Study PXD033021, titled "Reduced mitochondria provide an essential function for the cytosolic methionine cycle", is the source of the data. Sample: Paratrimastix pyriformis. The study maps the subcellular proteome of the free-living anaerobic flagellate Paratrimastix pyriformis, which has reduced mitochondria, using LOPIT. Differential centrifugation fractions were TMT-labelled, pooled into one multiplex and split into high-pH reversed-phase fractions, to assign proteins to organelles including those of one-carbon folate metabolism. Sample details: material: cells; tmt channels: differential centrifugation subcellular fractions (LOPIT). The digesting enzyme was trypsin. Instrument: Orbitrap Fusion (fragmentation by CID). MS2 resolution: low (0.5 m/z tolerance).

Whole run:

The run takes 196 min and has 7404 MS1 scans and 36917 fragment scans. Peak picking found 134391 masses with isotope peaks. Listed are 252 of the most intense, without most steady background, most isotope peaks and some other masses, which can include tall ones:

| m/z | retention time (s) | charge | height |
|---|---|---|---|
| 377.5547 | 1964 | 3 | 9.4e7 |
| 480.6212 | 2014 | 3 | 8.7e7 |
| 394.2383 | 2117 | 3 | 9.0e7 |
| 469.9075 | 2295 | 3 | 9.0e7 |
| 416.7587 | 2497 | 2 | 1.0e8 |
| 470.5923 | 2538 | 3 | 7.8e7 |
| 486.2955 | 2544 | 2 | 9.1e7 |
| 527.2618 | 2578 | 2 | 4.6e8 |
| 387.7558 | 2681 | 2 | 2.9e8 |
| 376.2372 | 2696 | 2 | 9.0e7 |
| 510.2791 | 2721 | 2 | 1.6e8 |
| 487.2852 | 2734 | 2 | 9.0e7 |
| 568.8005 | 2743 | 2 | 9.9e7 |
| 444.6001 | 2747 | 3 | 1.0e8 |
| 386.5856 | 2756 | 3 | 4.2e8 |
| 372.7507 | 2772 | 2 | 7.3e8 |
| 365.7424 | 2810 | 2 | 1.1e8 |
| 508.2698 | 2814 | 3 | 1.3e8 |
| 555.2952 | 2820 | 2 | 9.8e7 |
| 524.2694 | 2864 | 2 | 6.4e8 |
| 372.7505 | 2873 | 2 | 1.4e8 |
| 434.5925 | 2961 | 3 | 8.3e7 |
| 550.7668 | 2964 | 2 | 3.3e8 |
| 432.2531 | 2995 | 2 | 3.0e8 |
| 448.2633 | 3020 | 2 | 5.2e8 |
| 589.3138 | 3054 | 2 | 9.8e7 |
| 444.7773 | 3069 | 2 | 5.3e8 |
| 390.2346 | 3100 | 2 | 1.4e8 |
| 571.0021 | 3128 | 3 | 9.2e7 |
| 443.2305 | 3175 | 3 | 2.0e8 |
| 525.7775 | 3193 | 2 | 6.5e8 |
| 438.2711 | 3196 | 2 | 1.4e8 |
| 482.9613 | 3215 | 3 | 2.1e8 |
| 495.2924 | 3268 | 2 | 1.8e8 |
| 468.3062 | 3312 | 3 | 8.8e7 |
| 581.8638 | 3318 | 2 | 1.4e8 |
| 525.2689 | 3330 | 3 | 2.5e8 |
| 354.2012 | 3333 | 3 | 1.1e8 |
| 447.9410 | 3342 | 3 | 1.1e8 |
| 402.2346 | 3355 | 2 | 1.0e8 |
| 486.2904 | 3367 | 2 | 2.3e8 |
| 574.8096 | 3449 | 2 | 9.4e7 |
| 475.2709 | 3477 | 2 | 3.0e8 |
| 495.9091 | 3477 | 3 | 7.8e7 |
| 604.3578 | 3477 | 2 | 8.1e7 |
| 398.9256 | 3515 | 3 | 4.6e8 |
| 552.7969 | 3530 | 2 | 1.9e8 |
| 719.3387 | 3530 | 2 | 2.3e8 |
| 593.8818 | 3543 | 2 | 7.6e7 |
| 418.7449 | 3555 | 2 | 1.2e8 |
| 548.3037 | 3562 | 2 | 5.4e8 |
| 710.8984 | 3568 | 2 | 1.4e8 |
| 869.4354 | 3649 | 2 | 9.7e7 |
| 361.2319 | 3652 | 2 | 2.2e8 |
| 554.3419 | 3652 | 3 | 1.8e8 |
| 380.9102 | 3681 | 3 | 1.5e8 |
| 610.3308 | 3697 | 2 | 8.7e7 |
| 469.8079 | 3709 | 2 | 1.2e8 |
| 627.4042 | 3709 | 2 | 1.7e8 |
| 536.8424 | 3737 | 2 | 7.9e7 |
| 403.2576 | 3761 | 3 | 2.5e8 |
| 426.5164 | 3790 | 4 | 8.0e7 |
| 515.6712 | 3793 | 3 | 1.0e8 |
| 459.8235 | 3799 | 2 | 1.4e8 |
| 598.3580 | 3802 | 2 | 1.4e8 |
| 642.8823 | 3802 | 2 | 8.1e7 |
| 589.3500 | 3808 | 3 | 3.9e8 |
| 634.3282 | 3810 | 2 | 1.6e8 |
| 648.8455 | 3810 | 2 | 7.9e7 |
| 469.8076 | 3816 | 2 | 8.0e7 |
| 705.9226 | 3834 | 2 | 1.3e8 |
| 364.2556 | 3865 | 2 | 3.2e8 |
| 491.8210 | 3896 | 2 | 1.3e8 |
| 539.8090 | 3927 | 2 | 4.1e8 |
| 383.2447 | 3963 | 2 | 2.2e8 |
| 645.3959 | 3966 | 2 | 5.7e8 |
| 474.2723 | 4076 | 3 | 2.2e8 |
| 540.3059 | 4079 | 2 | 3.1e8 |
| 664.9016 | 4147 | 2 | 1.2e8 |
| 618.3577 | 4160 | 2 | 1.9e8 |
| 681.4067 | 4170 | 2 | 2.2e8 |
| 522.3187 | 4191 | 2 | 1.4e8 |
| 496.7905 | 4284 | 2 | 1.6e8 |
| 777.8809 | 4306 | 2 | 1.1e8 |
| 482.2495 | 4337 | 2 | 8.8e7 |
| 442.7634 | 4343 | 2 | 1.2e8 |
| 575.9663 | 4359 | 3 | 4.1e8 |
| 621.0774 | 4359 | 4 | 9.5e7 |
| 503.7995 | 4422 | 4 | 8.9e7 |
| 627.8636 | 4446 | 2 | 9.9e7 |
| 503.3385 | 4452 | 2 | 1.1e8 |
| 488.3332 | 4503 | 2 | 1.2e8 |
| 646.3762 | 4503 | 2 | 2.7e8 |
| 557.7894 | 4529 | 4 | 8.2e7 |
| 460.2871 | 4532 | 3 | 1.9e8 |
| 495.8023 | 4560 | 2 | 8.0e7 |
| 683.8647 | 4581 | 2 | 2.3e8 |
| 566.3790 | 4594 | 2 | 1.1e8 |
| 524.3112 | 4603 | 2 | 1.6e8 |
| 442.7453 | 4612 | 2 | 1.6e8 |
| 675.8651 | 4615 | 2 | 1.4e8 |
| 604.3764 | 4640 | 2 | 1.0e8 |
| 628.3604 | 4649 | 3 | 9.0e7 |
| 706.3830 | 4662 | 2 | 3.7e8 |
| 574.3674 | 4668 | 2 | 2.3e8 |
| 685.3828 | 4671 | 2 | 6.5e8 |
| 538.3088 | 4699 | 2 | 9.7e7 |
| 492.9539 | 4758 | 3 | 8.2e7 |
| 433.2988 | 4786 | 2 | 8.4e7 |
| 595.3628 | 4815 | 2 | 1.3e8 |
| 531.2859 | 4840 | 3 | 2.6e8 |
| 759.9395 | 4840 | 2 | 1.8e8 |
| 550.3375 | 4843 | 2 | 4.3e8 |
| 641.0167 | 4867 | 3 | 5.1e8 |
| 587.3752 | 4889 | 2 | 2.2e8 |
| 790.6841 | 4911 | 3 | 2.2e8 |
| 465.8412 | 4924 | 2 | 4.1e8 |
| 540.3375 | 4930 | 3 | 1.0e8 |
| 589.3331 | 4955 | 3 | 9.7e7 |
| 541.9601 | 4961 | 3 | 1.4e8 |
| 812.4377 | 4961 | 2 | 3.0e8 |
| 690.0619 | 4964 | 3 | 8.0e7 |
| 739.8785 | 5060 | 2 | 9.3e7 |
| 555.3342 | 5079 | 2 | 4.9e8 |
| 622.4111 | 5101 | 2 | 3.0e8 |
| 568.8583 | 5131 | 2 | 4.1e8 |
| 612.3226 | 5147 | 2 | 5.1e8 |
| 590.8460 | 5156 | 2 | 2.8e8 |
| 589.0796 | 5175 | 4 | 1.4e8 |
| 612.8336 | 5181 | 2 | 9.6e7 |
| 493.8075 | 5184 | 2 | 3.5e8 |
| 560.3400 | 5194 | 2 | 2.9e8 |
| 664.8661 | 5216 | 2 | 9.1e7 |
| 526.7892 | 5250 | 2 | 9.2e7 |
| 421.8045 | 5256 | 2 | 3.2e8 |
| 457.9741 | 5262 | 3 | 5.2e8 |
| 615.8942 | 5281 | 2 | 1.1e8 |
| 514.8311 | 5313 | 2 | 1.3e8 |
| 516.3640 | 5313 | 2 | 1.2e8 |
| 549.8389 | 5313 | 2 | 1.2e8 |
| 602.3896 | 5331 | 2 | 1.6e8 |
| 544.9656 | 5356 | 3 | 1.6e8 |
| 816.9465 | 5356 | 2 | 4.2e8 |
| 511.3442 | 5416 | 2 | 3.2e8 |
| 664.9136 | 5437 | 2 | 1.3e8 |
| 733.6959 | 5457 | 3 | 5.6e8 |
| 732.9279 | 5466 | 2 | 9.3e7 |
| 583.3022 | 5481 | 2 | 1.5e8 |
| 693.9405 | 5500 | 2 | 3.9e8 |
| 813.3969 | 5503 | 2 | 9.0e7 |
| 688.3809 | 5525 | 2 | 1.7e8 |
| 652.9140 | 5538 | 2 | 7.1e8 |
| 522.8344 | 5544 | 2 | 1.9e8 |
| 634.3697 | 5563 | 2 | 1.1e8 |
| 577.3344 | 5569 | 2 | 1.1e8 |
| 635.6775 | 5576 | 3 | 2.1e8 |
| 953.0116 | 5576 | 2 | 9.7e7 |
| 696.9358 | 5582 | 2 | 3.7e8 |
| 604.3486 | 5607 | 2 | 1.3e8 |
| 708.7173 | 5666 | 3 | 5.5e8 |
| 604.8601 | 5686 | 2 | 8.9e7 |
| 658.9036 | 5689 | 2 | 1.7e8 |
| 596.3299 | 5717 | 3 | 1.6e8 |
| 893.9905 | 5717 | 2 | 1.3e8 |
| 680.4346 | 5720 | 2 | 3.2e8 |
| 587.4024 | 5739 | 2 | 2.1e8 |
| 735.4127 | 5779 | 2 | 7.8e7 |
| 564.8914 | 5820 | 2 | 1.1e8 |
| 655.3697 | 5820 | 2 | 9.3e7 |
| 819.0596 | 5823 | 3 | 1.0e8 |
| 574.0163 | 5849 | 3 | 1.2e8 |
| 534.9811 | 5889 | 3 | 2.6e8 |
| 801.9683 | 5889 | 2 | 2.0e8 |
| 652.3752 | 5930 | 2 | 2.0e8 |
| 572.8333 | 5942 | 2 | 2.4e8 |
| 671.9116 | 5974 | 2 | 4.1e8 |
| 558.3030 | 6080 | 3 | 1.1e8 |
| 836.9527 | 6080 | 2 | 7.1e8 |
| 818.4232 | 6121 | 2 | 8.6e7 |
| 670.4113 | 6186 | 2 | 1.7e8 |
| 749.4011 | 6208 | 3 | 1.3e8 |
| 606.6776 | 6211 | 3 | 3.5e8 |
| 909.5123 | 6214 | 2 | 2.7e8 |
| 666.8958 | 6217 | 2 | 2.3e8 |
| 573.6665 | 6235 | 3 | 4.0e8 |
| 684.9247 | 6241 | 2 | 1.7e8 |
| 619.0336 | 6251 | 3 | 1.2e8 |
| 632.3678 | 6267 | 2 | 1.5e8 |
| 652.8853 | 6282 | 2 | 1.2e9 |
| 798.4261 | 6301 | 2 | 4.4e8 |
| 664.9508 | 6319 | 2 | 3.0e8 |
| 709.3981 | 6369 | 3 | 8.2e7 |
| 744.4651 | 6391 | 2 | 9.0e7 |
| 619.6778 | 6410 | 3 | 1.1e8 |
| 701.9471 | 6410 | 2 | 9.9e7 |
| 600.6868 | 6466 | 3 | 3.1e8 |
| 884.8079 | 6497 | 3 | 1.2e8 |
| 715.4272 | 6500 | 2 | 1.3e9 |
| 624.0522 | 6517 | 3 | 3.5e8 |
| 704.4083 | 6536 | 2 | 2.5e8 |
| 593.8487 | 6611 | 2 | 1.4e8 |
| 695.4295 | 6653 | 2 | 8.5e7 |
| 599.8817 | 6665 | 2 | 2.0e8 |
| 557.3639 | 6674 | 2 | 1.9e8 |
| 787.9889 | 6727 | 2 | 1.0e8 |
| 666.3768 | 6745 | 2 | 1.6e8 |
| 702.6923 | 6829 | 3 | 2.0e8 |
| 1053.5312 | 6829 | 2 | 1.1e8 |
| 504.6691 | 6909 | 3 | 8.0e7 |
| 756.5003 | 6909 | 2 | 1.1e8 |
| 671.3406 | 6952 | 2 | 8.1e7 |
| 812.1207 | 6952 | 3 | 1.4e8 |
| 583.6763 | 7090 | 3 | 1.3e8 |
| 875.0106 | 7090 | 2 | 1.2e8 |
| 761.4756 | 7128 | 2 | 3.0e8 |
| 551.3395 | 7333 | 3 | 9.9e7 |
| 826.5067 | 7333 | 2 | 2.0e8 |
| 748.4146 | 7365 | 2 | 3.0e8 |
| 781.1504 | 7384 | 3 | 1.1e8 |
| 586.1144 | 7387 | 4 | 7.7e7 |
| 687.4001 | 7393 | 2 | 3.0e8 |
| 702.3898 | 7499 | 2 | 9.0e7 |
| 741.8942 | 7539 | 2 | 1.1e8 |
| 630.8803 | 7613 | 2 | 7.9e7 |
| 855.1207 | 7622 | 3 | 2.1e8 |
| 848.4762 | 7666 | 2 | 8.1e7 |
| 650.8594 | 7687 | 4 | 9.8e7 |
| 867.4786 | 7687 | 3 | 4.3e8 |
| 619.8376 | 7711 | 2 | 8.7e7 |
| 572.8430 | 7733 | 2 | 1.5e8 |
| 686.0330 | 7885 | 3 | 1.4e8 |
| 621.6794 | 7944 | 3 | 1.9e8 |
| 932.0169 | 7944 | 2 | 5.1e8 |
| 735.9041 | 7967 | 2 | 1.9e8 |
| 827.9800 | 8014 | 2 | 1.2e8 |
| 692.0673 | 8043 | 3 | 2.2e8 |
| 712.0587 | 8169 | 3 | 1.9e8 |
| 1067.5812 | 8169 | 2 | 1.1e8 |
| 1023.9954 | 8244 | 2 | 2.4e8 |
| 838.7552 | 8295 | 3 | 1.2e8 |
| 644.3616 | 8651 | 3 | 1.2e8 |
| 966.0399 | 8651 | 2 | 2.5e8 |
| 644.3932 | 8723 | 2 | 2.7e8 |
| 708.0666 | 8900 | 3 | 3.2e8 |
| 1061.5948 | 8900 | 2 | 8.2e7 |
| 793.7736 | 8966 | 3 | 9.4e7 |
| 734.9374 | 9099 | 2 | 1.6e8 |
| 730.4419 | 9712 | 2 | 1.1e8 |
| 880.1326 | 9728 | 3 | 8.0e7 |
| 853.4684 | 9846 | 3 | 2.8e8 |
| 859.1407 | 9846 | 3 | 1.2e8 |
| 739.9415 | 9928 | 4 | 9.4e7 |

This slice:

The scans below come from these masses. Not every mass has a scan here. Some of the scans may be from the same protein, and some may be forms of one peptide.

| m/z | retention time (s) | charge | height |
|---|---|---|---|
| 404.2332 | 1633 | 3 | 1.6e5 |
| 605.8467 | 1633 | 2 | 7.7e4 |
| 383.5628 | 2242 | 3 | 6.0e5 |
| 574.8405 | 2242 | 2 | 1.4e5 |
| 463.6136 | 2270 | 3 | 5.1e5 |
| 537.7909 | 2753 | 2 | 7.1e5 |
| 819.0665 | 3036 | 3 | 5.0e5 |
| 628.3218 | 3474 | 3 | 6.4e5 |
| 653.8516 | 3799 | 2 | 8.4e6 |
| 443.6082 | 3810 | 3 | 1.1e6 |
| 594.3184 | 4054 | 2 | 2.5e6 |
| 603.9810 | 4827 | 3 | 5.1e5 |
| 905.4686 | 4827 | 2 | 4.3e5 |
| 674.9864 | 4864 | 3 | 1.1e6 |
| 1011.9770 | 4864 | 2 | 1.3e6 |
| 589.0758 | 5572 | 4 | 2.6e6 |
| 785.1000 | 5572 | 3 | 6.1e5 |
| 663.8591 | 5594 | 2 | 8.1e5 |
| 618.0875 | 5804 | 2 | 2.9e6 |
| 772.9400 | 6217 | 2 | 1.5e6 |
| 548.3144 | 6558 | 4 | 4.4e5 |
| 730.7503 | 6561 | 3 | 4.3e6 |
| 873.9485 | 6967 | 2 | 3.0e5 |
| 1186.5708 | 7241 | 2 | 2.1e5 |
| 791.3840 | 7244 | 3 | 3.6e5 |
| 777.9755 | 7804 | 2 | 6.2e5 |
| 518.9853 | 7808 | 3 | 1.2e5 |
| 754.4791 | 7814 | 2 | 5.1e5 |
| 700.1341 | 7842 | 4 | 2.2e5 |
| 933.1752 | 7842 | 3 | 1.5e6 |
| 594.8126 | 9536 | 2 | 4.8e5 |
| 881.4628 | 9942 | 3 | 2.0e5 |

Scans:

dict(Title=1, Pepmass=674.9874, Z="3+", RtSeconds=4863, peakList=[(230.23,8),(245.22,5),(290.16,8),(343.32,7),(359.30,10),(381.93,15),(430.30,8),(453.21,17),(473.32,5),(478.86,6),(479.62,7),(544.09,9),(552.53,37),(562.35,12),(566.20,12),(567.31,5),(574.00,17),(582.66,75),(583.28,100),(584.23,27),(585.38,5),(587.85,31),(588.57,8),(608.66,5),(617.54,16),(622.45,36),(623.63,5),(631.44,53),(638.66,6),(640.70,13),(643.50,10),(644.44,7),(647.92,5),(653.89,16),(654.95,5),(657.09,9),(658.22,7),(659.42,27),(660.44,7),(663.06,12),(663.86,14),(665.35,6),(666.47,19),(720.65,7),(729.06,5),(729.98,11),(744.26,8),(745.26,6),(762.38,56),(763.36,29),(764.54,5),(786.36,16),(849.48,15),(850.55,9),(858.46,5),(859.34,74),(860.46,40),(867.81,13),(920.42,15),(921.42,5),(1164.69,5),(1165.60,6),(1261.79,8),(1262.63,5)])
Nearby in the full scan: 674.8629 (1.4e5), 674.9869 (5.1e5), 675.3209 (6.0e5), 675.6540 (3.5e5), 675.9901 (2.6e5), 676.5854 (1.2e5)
Peak identities:
290.16 → y2
453.21 → y3
566.20 → y4
665.35 → y5
762.38 → y6
381.93 → y6²⁺
849.48 → y7
920.42 → y8
583.28 → y10²⁺
640.70 → y11²⁺
359.30 → b1
744.26 → b4
859.34 → b5
430.30 → b5²⁺
552.53 → b7²⁺
587.85 → b8²⁺
631.44 → b9²⁺
786.36 → b12²⁺
867.81 → b13²⁺
574.00 → y10-H2O²⁺
622.45 → b9-H2O²⁺
858.46 → b13-H2O²⁺
763.36 → y6 iso1
850.55 → y7 iso1
860.46 → b5 iso1
921.42 → y8 iso1
Candidate peptides:
  [+229.1629]-EPQC[+57.0215]DPM[+15.9949]ASPVLYDR (firm, 99%)
Protein: a variant or close relative of CUB domain-containing protein (PAPYR_7798, A0ABQ8UGP8)

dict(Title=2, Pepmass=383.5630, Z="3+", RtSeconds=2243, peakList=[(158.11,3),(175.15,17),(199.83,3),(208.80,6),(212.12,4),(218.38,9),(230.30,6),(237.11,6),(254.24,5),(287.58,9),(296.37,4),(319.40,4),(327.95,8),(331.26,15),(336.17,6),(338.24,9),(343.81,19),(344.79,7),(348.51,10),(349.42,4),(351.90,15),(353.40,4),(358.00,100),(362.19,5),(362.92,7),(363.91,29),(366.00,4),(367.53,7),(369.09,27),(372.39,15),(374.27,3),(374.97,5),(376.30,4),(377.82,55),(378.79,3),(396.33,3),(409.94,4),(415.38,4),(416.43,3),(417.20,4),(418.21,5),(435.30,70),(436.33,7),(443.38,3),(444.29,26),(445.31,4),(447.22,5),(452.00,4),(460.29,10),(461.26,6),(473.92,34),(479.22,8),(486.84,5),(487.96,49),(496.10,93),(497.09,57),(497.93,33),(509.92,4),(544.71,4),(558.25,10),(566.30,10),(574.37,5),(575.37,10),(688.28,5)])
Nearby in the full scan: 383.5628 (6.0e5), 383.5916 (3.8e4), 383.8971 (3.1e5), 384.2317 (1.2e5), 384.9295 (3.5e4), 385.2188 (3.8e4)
Peak identities:
175.15 → y1
338.24 → y2
435.30 → y3
218.38 → y3²⁺
331.26 → b1
444.29 → b2
558.25 → b3
358.00 → b4²⁺
487.96 → b6²⁺
158.11 → y1-NH3
418.21 → y3-NH3
377.82 → precursor-H2O³⁺
436.33 → y3 iso1
445.31 → b2 iso1
Candidate peptides:
  [+229.1629]-TINRPYR (firm, 99%)
Protein: CUB domain-containing protein (PAPYR_7798, A0ABQ8UGP8)

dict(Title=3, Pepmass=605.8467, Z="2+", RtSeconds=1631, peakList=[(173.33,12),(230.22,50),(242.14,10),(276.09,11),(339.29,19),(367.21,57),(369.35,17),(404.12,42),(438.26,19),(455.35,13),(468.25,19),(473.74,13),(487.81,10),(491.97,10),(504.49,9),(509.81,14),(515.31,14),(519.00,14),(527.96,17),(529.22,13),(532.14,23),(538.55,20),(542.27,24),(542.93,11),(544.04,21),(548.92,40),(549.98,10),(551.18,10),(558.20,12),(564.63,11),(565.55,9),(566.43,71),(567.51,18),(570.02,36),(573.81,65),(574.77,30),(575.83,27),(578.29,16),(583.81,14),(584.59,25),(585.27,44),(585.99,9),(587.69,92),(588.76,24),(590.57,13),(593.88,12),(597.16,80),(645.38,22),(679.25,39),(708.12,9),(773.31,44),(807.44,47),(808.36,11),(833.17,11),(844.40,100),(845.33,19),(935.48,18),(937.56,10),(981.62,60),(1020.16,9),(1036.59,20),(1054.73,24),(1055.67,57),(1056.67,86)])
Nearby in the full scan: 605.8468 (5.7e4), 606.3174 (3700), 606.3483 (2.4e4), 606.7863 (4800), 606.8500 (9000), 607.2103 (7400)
Peak identities:
276.09 → y2
404.12 → y3
532.14 → y4
645.38 → y5
773.31 → y6
844.40 → y7
367.21 → b1
438.26 → b2
566.43 → b3
679.25 → b4
807.44 → b5
935.48 → b6
1036.59 → b7
339.29 → a1
597.16 → precursor-H2O²⁺
567.51 → b3 iso1
808.36 → b5 iso1
845.33 → y7 iso1
Candidate peptides:
  [+229.1629]-HAQLQQTR (firm, 99%)
Protein: F-box domain-containing protein (PAPYR_2177, A0ABQ8UQY8)

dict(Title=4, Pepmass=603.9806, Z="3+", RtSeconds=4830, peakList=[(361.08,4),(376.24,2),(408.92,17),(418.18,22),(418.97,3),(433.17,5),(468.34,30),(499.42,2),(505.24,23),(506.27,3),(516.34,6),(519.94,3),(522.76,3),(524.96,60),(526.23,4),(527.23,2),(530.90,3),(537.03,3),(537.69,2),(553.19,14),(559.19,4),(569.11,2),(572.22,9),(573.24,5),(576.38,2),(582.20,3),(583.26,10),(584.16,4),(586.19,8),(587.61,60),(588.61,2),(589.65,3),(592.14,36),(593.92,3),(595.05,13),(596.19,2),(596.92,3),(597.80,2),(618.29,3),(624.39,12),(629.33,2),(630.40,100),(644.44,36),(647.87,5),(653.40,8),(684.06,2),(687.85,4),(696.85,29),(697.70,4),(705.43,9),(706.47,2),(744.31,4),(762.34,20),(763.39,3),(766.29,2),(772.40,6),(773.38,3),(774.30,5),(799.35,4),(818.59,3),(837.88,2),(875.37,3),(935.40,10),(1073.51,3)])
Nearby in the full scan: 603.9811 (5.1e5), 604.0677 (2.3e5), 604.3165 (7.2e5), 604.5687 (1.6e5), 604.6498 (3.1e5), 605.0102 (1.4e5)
Peak identities:
361.08 → y3
418.18 → y4
505.24 → y5
618.29 → y6
705.43 → y7
875.37 → y9
519.94 → y10²⁺
647.87 → y13²⁺
516.34 → b3
644.44 → b5
772.40 → b6
935.40 → b7
468.34 → b7²⁺
524.96 → b8²⁺
553.19 → b9²⁺
653.40 → b11²⁺
696.85 → b12²⁺
587.61 → b10-H2O²⁺
762.34 → y8 or y15²⁺
506.27 → y5 iso1
706.47 → y7 iso1
773.38 → b6 iso1
Candidate peptides:
  [+229.1629]-GTQGAQYLGSLSGGER (firm, 99%)
Protein: ABC transporter F family member 3 (PAPYR_3759, A0ABQ8UMK5)

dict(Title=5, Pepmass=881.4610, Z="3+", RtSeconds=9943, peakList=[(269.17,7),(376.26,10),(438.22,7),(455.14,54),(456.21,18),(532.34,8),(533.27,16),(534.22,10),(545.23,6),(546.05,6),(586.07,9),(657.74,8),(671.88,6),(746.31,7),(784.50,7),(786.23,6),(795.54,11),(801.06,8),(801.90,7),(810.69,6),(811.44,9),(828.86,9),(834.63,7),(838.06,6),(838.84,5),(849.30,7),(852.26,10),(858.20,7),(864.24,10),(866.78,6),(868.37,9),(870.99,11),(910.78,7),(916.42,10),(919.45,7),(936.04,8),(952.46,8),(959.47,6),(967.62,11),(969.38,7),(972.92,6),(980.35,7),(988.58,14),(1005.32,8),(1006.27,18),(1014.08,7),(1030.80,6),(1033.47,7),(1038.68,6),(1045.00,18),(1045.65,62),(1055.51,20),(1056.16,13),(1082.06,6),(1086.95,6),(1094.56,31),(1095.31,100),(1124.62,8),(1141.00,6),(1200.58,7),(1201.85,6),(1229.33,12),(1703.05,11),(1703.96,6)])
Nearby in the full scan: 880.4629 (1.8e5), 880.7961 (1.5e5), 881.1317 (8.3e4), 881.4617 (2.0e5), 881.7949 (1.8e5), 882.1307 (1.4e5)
Peak identities:
455.14 → y5
811.44 → y8
746.31 → b5
988.58 → b8
1200.58 → b10
657.74 → b11²⁺
795.54 → b13²⁺
1703.05 → b14
852.26 → b14²⁺
916.42 → b15²⁺
1045.00 → b17²⁺
1094.56 → b18²⁺
438.22 → y5-NH3
456.21 → y5 iso1
1703.96 → b14 iso1
Candidate peptides:
  [+229.1629]-GAFQLAGNPDILYIEQEVPGNPA (good, 90%)
Protein: ABC transporter F family member 3 (PAPYR_3759, A0ABQ8UMK5)

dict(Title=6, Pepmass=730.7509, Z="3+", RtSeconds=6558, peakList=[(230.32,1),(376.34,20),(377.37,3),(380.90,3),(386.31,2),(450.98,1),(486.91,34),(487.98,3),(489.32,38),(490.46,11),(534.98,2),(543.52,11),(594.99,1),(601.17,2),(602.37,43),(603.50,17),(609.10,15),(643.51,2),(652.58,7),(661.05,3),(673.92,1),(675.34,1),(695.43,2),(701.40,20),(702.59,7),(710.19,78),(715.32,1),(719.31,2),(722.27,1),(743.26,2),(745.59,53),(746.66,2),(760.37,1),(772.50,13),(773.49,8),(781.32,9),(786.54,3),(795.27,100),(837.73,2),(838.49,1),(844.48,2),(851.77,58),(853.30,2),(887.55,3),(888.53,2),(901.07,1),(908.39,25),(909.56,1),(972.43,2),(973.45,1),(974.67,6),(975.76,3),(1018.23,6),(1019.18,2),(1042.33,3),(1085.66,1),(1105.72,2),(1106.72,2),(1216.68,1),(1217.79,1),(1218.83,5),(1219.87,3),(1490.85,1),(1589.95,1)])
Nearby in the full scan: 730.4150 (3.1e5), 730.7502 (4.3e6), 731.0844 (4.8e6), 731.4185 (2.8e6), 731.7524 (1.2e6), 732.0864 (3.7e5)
Peak identities:
376.34 → y1
489.32 → y2
602.37 → y3
701.40 → y4
772.50 → y5
887.55 → y6
974.67 → y7
1105.72 → y8
1218.83 → y9
380.90 → b4²⁺
972.43 → b6
486.91 → b6²⁺
1085.66 → b7
543.52 → b7²⁺
1216.68 → b8
609.10 → b8²⁺
652.58 → b9²⁺
710.19 → b10²⁺
745.59 → b11²⁺
795.27 → b12²⁺
851.77 → b13²⁺
908.39 → b14²⁺
643.51 → b9-H2O²⁺
377.37 → y1 iso1
490.46 → y2 iso1
603.50 → y3 iso1
702.59 → y4 iso1
773.49 → y5 iso1
888.53 → y6 iso1
973.45 → b6 iso1
975.76 → y7 iso1
1106.72 → y8 iso1
1217.79 → b8 iso1
1219.87 → y9 iso1
Candidate peptides:
  [+229.1629]-RPYNPDLMSDAVILK[+229.1629] (firm, 99%)
Protein: ABC transporter F family member 3 (PAPYR_3759, A0ABQ8UMK5)

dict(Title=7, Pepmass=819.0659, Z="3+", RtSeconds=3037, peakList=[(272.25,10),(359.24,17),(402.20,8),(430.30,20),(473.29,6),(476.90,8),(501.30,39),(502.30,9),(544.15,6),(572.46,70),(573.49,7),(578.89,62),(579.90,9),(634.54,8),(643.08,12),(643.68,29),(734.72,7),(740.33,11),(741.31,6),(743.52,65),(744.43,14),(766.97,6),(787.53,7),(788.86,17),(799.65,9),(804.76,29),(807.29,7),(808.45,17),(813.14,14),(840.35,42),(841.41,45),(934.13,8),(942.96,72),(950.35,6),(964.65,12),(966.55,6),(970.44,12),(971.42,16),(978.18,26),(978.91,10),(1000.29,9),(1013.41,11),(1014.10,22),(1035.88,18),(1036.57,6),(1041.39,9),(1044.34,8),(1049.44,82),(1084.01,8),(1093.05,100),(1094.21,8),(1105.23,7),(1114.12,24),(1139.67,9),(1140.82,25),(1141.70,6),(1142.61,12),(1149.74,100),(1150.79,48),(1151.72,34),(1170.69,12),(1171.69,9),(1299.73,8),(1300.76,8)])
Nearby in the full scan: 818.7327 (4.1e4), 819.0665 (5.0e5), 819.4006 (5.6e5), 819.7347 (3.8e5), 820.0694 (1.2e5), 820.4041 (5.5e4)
Peak identities:
272.25 → y2
840.35 → y8
578.89 → y10²⁺
643.68 → y11²⁺
978.18 → y18²⁺
1013.41 → y19²⁺
1049.44 → y20²⁺
359.24 → b1
430.30 → b2
501.30 → b3
572.46 → b4
740.33 → b6
841.41 → b7
970.44 → b8
1041.39 → b9
1170.69 → b10
1299.73 → b11
964.65 → b16²⁺
1000.29 → b17²⁺
1035.88 → b18²⁺
634.54 → y11-H2O²⁺
402.20 → a2
473.29 → a3
743.52 → y7 or y13²⁺
813.14 → precursor-H2O³⁺
502.30 → b3 iso1
573.49 → b4 iso1
741.31 → b6 iso1
1171.69 → b10 iso1
1300.76 → b11 iso1
Candidate peptides:
  [+229.1629]-EAAAPATEAEEC[+57.0215]RPSQAANPR (firm, 99%)
Protein: CUB domain-containing protein (PAPYR_7798, A0ABQ8UGP8)

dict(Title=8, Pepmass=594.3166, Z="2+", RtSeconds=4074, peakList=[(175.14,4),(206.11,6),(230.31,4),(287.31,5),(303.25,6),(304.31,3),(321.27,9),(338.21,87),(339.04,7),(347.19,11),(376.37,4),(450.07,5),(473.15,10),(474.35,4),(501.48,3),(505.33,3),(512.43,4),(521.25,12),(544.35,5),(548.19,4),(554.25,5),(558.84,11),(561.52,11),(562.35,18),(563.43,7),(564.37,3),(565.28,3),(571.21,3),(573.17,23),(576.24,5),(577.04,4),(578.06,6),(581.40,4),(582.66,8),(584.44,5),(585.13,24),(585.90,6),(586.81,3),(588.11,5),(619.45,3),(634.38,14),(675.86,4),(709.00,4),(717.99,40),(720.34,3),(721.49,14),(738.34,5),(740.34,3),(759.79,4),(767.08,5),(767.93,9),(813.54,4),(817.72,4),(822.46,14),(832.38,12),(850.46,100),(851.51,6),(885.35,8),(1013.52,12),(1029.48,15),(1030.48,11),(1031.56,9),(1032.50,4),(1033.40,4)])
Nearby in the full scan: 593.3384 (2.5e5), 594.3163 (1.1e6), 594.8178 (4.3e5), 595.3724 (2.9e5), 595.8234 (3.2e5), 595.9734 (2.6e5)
Peak identities:
175.14 → y1
338.21 → y2
554.25 → y4
738.34 → y6
287.31 → b1
521.25 → b3
634.38 → b4
721.49 → b5
850.46 → b6
1013.52 → b7
720.34 → y6-H2O
832.38 → b6-H2O
822.46 → a6
585.13 → precursor-H2O²⁺
851.51 → b6 iso1
Candidate peptides:
  [+229.1629]-GYALSEYR (firm, 99%)
Protein: CUB domain-containing protein (PAPYR_7798, A0ABQ8UGP8)

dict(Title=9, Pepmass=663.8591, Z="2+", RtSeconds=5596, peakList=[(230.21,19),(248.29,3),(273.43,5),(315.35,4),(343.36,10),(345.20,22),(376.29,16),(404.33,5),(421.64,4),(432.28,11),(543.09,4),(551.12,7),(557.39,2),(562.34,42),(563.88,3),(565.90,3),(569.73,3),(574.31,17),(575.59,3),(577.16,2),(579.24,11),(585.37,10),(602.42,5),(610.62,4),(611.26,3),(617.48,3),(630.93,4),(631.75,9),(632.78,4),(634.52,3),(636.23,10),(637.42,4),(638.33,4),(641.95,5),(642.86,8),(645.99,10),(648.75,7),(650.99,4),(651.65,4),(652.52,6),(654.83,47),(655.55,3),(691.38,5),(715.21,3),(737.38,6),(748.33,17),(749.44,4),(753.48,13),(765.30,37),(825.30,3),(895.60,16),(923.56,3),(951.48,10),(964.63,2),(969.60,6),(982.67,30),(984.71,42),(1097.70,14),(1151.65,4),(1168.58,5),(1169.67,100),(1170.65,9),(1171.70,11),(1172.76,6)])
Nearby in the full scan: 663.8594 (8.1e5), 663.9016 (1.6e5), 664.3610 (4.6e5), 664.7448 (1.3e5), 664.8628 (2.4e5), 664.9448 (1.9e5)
Peak identities:
376.29 → y1
562.34 → y2
691.38 → y3
748.33 → y4
895.60 → y5
982.67 → y6
345.20 → b1
432.28 → b2
579.24 → b3
636.23 → b4
765.30 → b5
951.48 → b6
964.63 → y6-H2O
404.33 → a2
737.38 → a5
654.83 → precursor-H2O²⁺
637.42 → b4 iso1
749.44 → y4 iso1
Candidate peptides:
  [+229.1629]-DSFGEWK[+229.1629] (firm, 99%)
Protein: F-box domain-containing protein (PAPYR_2177, A0ABQ8UQY8)

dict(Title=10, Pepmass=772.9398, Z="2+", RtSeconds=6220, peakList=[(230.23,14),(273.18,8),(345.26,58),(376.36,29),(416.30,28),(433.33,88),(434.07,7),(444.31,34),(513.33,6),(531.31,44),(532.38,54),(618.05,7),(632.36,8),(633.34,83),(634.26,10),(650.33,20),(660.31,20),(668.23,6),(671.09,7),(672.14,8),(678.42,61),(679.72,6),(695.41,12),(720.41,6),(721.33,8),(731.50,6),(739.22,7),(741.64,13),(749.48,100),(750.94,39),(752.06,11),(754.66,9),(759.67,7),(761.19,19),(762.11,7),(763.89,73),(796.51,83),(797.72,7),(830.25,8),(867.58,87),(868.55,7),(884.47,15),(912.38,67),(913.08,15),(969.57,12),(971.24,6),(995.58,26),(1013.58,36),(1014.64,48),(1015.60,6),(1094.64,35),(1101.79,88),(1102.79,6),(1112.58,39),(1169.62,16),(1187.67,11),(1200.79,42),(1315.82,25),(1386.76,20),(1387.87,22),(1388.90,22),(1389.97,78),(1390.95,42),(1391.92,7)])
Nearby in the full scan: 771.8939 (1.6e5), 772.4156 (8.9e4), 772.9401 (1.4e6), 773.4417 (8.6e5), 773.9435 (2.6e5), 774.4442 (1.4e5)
Peak identities:
376.36 → y1
433.33 → y2
532.38 → y3
633.34 → y4
796.51 → y5
867.58 → y6
1014.64 → y7
1101.79 → y8
1200.79 → y9
345.26 → b1
444.31 → b2
531.31 → b3
678.42 → b4
749.48 → b5
912.38 → b6
1013.58 → b7
1112.58 → b8
1169.62 → b9
513.33 → b3-H2O
660.31 → b4-H2O
731.50 → b5-H2O
995.58 → b7-H2O
1094.64 → b8-H2O
650.33 → a4
416.30 → a2 or y2-NH3
763.89 → precursor-H2O²⁺
634.26 → y4 iso1
868.55 → y6 iso1
1015.60 → y7 iso1
1102.79 → y8 iso1
Candidate peptides:
  [+229.1629]-DVSFAYTVGK[+229.1629] (firm, 99%)
Protein: ABC transporter F family member 3 (PAPYR_3759, A0ABQ8UMK5)

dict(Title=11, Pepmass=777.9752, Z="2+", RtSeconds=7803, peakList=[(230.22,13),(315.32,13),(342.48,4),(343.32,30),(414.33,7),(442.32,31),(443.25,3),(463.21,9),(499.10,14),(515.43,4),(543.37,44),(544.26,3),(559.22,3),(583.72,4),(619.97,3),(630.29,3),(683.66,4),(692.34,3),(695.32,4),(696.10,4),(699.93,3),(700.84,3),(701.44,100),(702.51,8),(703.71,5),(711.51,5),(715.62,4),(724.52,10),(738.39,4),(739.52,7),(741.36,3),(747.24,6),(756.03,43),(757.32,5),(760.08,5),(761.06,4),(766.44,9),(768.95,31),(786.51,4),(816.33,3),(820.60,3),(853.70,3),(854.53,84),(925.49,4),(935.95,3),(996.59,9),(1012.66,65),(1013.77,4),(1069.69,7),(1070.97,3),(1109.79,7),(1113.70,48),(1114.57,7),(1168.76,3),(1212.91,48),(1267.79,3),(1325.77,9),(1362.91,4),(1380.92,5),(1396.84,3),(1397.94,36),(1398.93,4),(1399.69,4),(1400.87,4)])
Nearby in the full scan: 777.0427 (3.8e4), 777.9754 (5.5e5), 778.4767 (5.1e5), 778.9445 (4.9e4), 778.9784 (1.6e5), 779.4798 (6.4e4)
Peak identities:
701.44 → y7
1012.66 → y10
1113.70 → y11
1212.91 → y12
343.32 → b1
442.32 → b2
543.37 → b3
739.52 → b5
854.53 → b6
925.49 → b7
996.59 → b8
1109.79 → b9
1267.79 → b11
1380.92 → b12
1362.91 → b12-H2O
315.32 → a1
414.33 → a2
515.43 → a3
711.51 → a5
768.95 → precursor-H2O²⁺
443.25 → b2 iso1
544.26 → b3 iso1
702.51 → y7 iso1
1013.77 → y10 iso1
1114.57 → y11 iso1
Candidate peptides:
  [+229.1629]-LVTPVDAALGTLR (firm, 99%)
Protein: F-box domain-containing protein (PAPYR_2177, A0ABQ8UQY8)

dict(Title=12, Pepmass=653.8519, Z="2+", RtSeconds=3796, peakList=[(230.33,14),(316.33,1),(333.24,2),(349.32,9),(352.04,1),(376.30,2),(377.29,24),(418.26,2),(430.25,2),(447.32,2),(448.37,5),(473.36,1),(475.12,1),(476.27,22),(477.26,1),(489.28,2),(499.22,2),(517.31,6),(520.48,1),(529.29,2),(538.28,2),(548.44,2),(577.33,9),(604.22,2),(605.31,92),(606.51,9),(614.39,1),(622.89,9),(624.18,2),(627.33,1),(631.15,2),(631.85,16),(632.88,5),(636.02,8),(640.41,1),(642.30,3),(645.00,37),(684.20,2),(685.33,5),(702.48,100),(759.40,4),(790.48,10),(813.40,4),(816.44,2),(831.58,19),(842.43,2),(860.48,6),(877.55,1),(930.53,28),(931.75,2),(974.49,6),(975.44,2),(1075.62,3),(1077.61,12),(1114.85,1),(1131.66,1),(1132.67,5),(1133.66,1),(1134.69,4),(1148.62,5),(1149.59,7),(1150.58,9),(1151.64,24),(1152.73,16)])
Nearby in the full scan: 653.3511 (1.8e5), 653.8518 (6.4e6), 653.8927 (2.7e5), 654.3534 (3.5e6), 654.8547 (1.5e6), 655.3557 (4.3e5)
Peak identities:
333.24 → y3
447.32 → y4
605.31 → y6
831.58 → y8
930.53 → y9
377.29 → b1
476.27 → b2
759.40 → b5
860.48 → b6
974.49 → b7
1075.62 → b8
1132.67 → b9
430.25 → y4-NH3
685.33 → y7-NH3
813.40 → y8-H2O
842.43 → b6-H2O
349.32 → a1
448.37 → a2
577.33 → a3
702.48 → b4 or y7
645.00 → precursor-H2O²⁺
477.26 → b2 iso1
975.44 → b7 iso1
1133.66 → b9 iso1
Candidate peptides:
  [+229.1629]-FVEPGTNTGR (firm, 99%)
Protein: ABC transporter F family member 3 (PAPYR_3759, A0ABQ8UMK5)

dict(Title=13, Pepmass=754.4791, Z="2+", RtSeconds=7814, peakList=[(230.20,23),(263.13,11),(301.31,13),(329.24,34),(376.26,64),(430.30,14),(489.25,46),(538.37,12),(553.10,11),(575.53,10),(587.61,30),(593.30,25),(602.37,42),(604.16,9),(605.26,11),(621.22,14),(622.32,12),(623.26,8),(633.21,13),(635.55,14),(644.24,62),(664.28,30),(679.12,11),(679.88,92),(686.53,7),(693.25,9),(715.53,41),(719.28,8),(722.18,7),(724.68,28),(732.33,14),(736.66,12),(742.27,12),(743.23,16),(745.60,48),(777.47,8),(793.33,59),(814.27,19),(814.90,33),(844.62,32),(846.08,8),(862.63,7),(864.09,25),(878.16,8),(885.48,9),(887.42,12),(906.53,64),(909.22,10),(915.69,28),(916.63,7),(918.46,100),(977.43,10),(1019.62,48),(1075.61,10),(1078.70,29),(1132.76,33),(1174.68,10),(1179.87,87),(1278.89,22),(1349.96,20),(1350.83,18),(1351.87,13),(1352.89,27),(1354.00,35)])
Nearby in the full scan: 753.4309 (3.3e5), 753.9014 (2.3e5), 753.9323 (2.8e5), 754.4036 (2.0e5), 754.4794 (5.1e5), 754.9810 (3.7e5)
Peak identities:
376.26 → y1
489.25 → y2
602.37 → y3
715.53 → y4
844.62 → y5
915.69 → y6
1078.70 → y7
1179.87 → y8
329.24 → b1
430.30 → b2
593.30 → b3
664.28 → b4
793.33 → b5
906.53 → b6
1019.62 → b7
1132.76 → b8
301.31 → a1
745.60 → precursor-H2O²⁺
916.63 → y6 iso1
Candidate peptides:
  [+229.1629]-VTYAELLLK[+229.1629] (firm, 99%)
Protein: F-box domain-containing protein (PAPYR_2177, A0ABQ8UQY8)

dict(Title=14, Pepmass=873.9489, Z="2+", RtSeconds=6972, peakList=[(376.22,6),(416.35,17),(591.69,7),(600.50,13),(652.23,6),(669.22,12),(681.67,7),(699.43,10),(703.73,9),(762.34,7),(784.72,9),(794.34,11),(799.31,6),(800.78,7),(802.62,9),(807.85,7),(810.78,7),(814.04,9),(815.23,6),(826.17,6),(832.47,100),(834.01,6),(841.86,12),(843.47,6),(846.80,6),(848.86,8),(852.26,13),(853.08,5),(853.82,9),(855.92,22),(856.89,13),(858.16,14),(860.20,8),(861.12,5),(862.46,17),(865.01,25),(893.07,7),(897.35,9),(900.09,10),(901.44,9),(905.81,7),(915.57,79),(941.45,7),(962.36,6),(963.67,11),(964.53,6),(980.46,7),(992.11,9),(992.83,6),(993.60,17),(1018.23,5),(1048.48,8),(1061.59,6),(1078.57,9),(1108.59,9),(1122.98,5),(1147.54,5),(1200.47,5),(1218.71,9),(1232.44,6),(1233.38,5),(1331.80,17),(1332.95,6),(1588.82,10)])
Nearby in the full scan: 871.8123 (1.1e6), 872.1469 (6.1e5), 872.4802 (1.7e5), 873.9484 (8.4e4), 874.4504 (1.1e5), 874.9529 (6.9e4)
Peak identities:
669.22 → y5
832.47 → y6
1048.48 → y8
1147.54 → y9
1218.71 → y10
1331.80 → y11
416.35 → b2
600.50 → b4
699.43 → b5
800.78 → b6
915.57 → b7
1078.57 → b8
652.23 → y5-NH3
681.67 → b5-H2O
865.01 → precursor-H2O²⁺
1332.95 → y11 iso1
Candidate peptides:
  [+229.1629]-ADLAVTDYPSFYR (firm, 99%)
Protein: CUB domain-containing protein (PAPYR_7798, A0ABQ8UGP8)

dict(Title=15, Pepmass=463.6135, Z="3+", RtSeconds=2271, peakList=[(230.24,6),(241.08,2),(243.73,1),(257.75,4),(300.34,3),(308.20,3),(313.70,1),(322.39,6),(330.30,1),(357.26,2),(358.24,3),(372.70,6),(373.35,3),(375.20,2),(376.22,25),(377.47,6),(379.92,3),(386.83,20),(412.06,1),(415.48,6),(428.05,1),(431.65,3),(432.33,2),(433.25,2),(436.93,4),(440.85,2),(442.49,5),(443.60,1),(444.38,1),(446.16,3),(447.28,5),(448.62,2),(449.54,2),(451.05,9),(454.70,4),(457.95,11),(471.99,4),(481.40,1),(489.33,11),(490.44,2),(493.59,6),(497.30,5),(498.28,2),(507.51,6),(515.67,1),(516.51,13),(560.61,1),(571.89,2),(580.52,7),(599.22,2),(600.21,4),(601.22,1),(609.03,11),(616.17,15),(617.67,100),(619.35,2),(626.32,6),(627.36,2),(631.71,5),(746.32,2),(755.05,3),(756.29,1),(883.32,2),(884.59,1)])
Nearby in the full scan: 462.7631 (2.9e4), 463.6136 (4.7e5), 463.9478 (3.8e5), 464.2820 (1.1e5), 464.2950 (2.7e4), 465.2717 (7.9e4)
Peak identities:
376.22 → y1
489.33 → y2
617.67 → y3
516.51 → y6²⁺
386.83 → b4²⁺
451.05 → b5²⁺
497.30 → b2-NH3
626.32 → b3-NH3
457.95 → precursor-H2O³⁺
490.44 → y2 iso1
498.28 → b2-NH3 iso1
627.36 → b3-NH3 iso1
Candidate peptides:
  [+229.1629]-QREEQIK[+229.1629] (firm, 99%)
Protein: ABC transporter F family member 3 (PAPYR_3759, A0ABQ8UMK5)

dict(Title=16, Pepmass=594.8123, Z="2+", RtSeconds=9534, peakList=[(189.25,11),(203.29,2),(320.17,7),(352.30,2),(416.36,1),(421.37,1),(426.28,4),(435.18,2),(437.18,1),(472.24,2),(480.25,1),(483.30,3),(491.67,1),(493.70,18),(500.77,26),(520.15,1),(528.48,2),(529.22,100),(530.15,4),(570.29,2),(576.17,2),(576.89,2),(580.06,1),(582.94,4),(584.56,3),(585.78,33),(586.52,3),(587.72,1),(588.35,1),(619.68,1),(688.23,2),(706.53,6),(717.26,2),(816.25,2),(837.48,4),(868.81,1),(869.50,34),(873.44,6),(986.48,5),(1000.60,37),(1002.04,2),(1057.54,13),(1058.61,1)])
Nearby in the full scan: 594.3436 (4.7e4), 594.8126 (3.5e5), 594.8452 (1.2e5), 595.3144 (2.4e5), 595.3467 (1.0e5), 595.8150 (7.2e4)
Peak identities:
189.25 → y2
320.17 → y3
483.30 → y4
472.24 → b2
706.53 → b4
869.50 → b5
1000.60 → b6
1057.54 → b7
585.78 → precursor-H2O²⁺
1058.61 → b7 iso1
Candidate peptides:
  [+229.1629]-LEFSYMGL (firm, 99%)
Protein: a variant or close relative of CUB domain-containing protein (PAPYR_7798, A0ABQ8UGP8)

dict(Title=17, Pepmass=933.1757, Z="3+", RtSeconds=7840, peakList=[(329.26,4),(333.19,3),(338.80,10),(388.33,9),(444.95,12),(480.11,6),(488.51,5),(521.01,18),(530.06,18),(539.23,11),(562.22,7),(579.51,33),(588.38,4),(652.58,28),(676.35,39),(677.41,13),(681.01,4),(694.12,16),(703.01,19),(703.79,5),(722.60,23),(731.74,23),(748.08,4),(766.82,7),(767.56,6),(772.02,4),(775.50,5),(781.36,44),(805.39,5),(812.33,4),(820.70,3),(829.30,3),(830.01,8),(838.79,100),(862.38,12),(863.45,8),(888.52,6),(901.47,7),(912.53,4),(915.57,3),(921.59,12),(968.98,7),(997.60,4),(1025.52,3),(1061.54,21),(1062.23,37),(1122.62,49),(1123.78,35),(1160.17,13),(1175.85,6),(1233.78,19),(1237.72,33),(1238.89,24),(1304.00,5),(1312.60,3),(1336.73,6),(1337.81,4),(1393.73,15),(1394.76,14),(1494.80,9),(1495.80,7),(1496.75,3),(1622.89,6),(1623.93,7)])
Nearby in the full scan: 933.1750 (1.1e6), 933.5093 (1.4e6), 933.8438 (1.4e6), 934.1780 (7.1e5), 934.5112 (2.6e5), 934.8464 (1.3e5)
Peak identities:
333.19 → y3
480.11 → y4
579.51 → y5
676.35 → y6
805.39 → y7
862.38 → y8
1025.52 → y9
1122.62 → y10
1237.72 → y11
1336.73 → y12
1393.73 → y13
1494.80 → y14
1622.89 → y15
329.26 → b1
775.50 → b5
388.33 → b5²⁺
888.52 → b6
444.95 → b6²⁺
488.51 → b7²⁺
1175.85 → b9
588.38 → b9²⁺
652.58 → b10²⁺
703.01 → b11²⁺
731.74 → b12²⁺
781.36 → b13²⁺
838.79 → b14²⁺
530.06 → b8-H2O²⁺
694.12 → b11-H2O²⁺
722.60 → b12-H2O²⁺
772.02 → b13-H2O²⁺
338.80 → b4²⁺ or y6²⁺
539.23 → b3 or b8²⁺
1061.54 → y20²⁺ or b18²⁺
677.41 → y6 iso1
863.45 → y8 iso1
1123.78 → y10 iso1
1238.89 → y11 iso1
1337.81 → y12 iso1
1394.76 → y13 iso1
1495.80 → y14 iso1
1623.93 → y15 iso1
Candidate peptides:
  [+229.1629]-VPLHVLSTVQTGVDPYGEPVFGTR (firm, 99%)
Protein: CUB domain-containing protein (PAPYR_7798, A0ABQ8UGP8)

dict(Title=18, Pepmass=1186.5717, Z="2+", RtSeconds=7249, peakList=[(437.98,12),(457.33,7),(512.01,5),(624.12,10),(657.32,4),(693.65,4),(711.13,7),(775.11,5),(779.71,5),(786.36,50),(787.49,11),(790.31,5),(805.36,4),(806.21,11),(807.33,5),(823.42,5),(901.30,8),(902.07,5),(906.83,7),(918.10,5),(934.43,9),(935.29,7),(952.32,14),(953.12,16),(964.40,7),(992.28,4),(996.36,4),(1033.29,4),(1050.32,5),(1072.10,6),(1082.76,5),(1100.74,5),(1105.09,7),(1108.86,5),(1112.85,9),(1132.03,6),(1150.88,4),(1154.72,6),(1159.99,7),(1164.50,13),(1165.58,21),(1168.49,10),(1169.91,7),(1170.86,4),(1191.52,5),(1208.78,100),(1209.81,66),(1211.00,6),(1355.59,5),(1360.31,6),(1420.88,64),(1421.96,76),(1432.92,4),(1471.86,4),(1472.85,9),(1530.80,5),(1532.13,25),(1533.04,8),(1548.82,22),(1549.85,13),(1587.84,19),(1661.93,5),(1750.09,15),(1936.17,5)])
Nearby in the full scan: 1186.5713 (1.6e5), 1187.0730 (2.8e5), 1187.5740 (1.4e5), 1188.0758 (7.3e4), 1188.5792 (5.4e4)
Peak identities:
786.36 → y7
901.30 → y8
1208.78 → y11
1420.88 → y13
1548.82 → y14
775.11 → y14²⁺
1661.93 → y15
437.98 → b3
624.12 → b4
711.13 → b5
952.32 → b7
1164.50 → b9
996.36 → y9-H2O
1191.52 → y11-NH3
1530.80 → y14-H2O
806.21 → b6-H2O
934.43 → b7-H2O
787.49 → y7 iso1
1209.81 → y11 iso1
1549.85 → y14 iso1
Candidate peptides:
  NC[+57.0215]YWSIQPDPPIDPATQTIR (good, 90%)
Protein: a variant or close relative of CUB domain-containing protein (PAPYR_7798, A0ABQ8UGP8)

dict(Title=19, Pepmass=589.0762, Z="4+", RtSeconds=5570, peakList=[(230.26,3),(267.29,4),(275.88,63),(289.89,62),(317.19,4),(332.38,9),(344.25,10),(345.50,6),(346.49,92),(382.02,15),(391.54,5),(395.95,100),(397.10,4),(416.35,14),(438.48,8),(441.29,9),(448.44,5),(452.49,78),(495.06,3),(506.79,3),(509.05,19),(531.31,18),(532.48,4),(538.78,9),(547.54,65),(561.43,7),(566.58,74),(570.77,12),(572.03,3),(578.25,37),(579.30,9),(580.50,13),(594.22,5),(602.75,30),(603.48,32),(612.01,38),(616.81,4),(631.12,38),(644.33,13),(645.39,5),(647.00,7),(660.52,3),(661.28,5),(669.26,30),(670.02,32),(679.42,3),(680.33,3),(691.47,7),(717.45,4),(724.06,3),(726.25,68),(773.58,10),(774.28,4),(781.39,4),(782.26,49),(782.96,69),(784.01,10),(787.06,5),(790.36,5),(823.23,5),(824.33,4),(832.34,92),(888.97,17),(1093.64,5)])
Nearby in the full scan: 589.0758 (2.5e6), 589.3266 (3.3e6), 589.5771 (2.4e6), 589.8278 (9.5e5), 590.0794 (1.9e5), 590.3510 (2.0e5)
Peak identities:
317.19 → y3
416.35 → y4
531.31 → y5
644.33 → y6
781.39 → y7
448.44 → y8²⁺
1093.64 → y10
547.54 → y10²⁺
612.01 → y11²⁺
669.26 → y12²⁺
726.25 → y13²⁺
782.26 → y14²⁺
832.34 → y15²⁺
888.97 → y16²⁺
344.25 → b1
441.29 → b2
578.25 → b3
289.89 → b3²⁺
691.47 → b4
346.49 → b4²⁺
790.36 → b5
395.95 → b5²⁺
452.49 → b6²⁺
509.05 → b7²⁺
566.58 → b8²⁺
631.12 → b9²⁺
679.42 → b10²⁺
787.06 → b12²⁺
570.77 → b13³⁺
538.78 → y10-NH3²⁺ or y10-H2O²⁺
773.58 → y14-H2O²⁺ or b5-NH3
532.48 → y5 iso1
579.30 → b3 iso1
645.39 → y6 iso1
Candidate peptides:
  [+229.1629]-NPHLVLLDEPTNHLDVAAR (firm, 99%)
Protein: ABC transporter F family member 3 (PAPYR_3759, A0ABQ8UMK5)

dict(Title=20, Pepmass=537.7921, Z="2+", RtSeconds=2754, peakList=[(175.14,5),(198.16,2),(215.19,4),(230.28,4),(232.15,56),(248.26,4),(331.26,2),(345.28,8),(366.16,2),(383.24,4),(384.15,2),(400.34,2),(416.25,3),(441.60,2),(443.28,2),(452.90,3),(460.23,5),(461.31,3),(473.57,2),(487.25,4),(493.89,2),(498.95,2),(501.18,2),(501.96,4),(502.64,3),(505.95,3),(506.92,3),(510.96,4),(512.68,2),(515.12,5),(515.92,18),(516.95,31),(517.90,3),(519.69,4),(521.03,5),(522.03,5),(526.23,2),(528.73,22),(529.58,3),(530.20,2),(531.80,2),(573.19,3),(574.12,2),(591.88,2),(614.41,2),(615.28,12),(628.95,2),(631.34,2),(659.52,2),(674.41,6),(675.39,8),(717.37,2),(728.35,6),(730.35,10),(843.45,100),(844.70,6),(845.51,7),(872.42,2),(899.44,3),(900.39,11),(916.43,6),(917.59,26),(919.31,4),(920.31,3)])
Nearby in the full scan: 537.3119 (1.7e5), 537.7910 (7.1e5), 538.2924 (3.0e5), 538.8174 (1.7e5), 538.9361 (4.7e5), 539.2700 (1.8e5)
Peak identities:
175.14 → y1
232.15 → y2
460.23 → y4
730.35 → y7
345.28 → b1
416.25 → b2
487.25 → b3
615.28 → b4
728.35 → b5
843.45 → b6
900.39 → b7
215.19 → y2-NH3
443.28 → y4-NH3
528.73 → precursor-H2O²⁺
Candidate peptides:
  [+229.1629]-DAAQLDGR (good, 85%)
  another sequence or form (speculative, 15%)
Protein: F-box domain-containing protein (PAPYR_2177, A0ABQ8UQY8)

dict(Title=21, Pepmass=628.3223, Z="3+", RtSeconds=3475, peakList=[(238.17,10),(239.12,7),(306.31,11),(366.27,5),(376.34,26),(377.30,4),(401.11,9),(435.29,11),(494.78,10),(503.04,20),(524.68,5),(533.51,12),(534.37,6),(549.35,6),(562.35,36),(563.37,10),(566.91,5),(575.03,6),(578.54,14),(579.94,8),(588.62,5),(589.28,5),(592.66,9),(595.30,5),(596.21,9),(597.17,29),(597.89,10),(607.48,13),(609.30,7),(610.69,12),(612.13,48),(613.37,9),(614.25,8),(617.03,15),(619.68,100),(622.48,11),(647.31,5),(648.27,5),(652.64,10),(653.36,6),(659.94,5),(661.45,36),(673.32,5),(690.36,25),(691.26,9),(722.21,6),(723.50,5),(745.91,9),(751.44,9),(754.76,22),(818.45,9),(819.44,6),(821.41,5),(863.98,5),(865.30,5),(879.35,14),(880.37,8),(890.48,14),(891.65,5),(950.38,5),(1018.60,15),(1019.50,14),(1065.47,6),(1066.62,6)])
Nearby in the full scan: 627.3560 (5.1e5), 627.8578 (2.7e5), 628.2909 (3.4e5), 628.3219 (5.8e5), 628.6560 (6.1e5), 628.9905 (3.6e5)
Peak identities:
562.35 → y2
690.36 → y3
818.45 → y4
566.91 → y6²⁺
751.44 → b6
879.35 → b7
1065.47 → b8
533.51 → b8²⁺
597.17 → b9²⁺
661.45 → b10²⁺
754.76 → b11²⁺
673.32 → y3-NH3
376.34 → b6²⁺ or y1
563.37 → y2 iso1
691.26 → y3 iso1
880.37 → b7 iso1
Candidate peptides:
  THQQQQQWQQWK[+229.1629] (firm, 99%)
Protein: CUB domain-containing protein (PAPYR_7798, A0ABQ8UGP8)

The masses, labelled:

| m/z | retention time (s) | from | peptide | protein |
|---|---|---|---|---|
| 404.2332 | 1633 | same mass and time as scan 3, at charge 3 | [+229.1629]-HAQLQQTR | F-box domain-containing protein (A0ABQ8UQY8) |
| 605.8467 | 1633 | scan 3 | [+229.1629]-HAQLQQTR | F-box domain-containing protein (A0ABQ8UQY8) |
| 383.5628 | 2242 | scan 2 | [+229.1629]-TINRPYR | CUB domain-containing protein (A0ABQ8UGP8) |
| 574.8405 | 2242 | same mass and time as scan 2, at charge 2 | [+229.1629]-TINRPYR | CUB domain-containing protein (A0ABQ8UGP8) |
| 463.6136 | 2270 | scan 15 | [+229.1629]-QREEQIK[+229.1629] | ABC transporter F family member 3 (A0ABQ8UMK5) |
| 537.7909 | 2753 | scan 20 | [+229.1629]-DAAQLDGR | F-box domain-containing protein (A0ABQ8UQY8) |
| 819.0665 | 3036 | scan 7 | [+229.1629]-EAAAPATEAEEC[+57.0215]RPSQAANPR | CUB domain-containing protein (A0ABQ8UGP8) |
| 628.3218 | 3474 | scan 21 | THQQQQQWQQWK[+229.1629] | CUB domain-containing protein (A0ABQ8UGP8) |
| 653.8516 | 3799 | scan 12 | [+229.1629]-FVEPGTNTGR | ABC transporter F family member 3 (A0ABQ8UMK5) |
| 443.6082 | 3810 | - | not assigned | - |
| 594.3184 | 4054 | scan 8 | [+229.1629]-GYALSEYR | CUB domain-containing protein (A0ABQ8UGP8) |
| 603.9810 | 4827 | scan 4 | [+229.1629]-GTQGAQYLGSLSGGER | ABC transporter F family member 3 (A0ABQ8UMK5) |
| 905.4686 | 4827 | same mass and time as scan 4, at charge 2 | [+229.1629]-GTQGAQYLGSLSGGER | ABC transporter F family member 3 (A0ABQ8UMK5) |
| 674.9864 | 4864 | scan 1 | [+229.1629]-EPQC[+57.0215]DPM[+15.9949]ASPVLYDR | a variant or close relative of CUB domain-containing protein (A0ABQ8UGP8) |
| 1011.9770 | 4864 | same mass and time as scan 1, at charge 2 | [+229.1629]-EPQC[+57.0215]DPM[+15.9949]ASPVLYDR | a variant or close relative of CUB domain-containing protein (A0ABQ8UGP8) |
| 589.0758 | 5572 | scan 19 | [+229.1629]-NPHLVLLDEPTNHLDVAAR | ABC transporter F family member 3 (A0ABQ8UMK5) |
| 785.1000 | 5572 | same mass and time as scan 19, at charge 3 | [+229.1629]-NPHLVLLDEPTNHLDVAAR | ABC transporter F family member 3 (A0ABQ8UMK5) |
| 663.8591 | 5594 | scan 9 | [+229.1629]-DSFGEWK[+229.1629] | F-box domain-containing protein (A0ABQ8UQY8) |
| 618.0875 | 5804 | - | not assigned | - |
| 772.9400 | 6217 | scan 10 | [+229.1629]-DVSFAYTVGK[+229.1629] | ABC transporter F family member 3 (A0ABQ8UMK5) |
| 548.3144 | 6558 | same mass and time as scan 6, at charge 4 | [+229.1629]-RPYNPDLMSDAVILK[+229.1629] | ABC transporter F family member 3 (A0ABQ8UMK5) |
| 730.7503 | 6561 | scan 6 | [+229.1629]-RPYNPDLMSDAVILK[+229.1629] | ABC transporter F family member 3 (A0ABQ8UMK5) |
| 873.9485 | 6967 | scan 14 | [+229.1629]-ADLAVTDYPSFYR | CUB domain-containing protein (A0ABQ8UGP8) |
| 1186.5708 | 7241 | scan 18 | NC[+57.0215]YWSIQPDPPIDPATQTIR | a variant or close relative of CUB domain-containing protein (A0ABQ8UGP8) |
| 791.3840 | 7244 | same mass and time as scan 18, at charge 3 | NC[+57.0215]YWSIQPDPPIDPATQTIR | a variant or close relative of CUB domain-containing protein (A0ABQ8UGP8) |
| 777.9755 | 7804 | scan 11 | [+229.1629]-LVTPVDAALGTLR | F-box domain-containing protein (A0ABQ8UQY8) |
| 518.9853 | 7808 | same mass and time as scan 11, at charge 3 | [+229.1629]-LVTPVDAALGTLR | F-box domain-containing protein (A0ABQ8UQY8) |
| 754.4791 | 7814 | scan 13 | [+229.1629]-VTYAELLLK[+229.1629] | F-box domain-containing protein (A0ABQ8UQY8) |
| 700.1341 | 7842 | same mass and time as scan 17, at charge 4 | [+229.1629]-VPLHVLSTVQTGVDPYGEPVFGTR | CUB domain-containing protein (A0ABQ8UGP8) |
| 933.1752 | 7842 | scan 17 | [+229.1629]-VPLHVLSTVQTGVDPYGEPVFGTR | CUB domain-containing protein (A0ABQ8UGP8) |
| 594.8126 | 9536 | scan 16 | [+229.1629]-LEFSYMGL | a variant or close relative of CUB domain-containing protein (A0ABQ8UGP8) |
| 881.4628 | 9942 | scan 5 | [+229.1629]-GAFQLAGNPDILYIEQEVPGNPA | ABC transporter F family member 3 (A0ABQ8UMK5) |

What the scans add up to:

- Scans 1, 2, 7, 8, 14, 16, 17, 18 and 21: 9 peptides of CUB domain-containing protein (PAPYR_7798, A0ABQ8UGP8) or of its close relatives.
- Scans 3, 9, 11, 13 and 20: 5 peptides of F-box domain-containing protein (PAPYR_2177, A0ABQ8UQY8). These scans cover residues 1508-1516, 2227-2234, 2455-2461, 2506-2518 and 2705-2712 of its 2979 residues.
- Scans 4, 5, 6, 10, 12, 15 and 19: 7 peptides of ABC transporter F family member 3 (PAPYR_3759, A0ABQ8UMK5). These scans cover residues 164-188, 248-270, 453-459, 536-545, 648-663 and 676-694 of its 754 residues.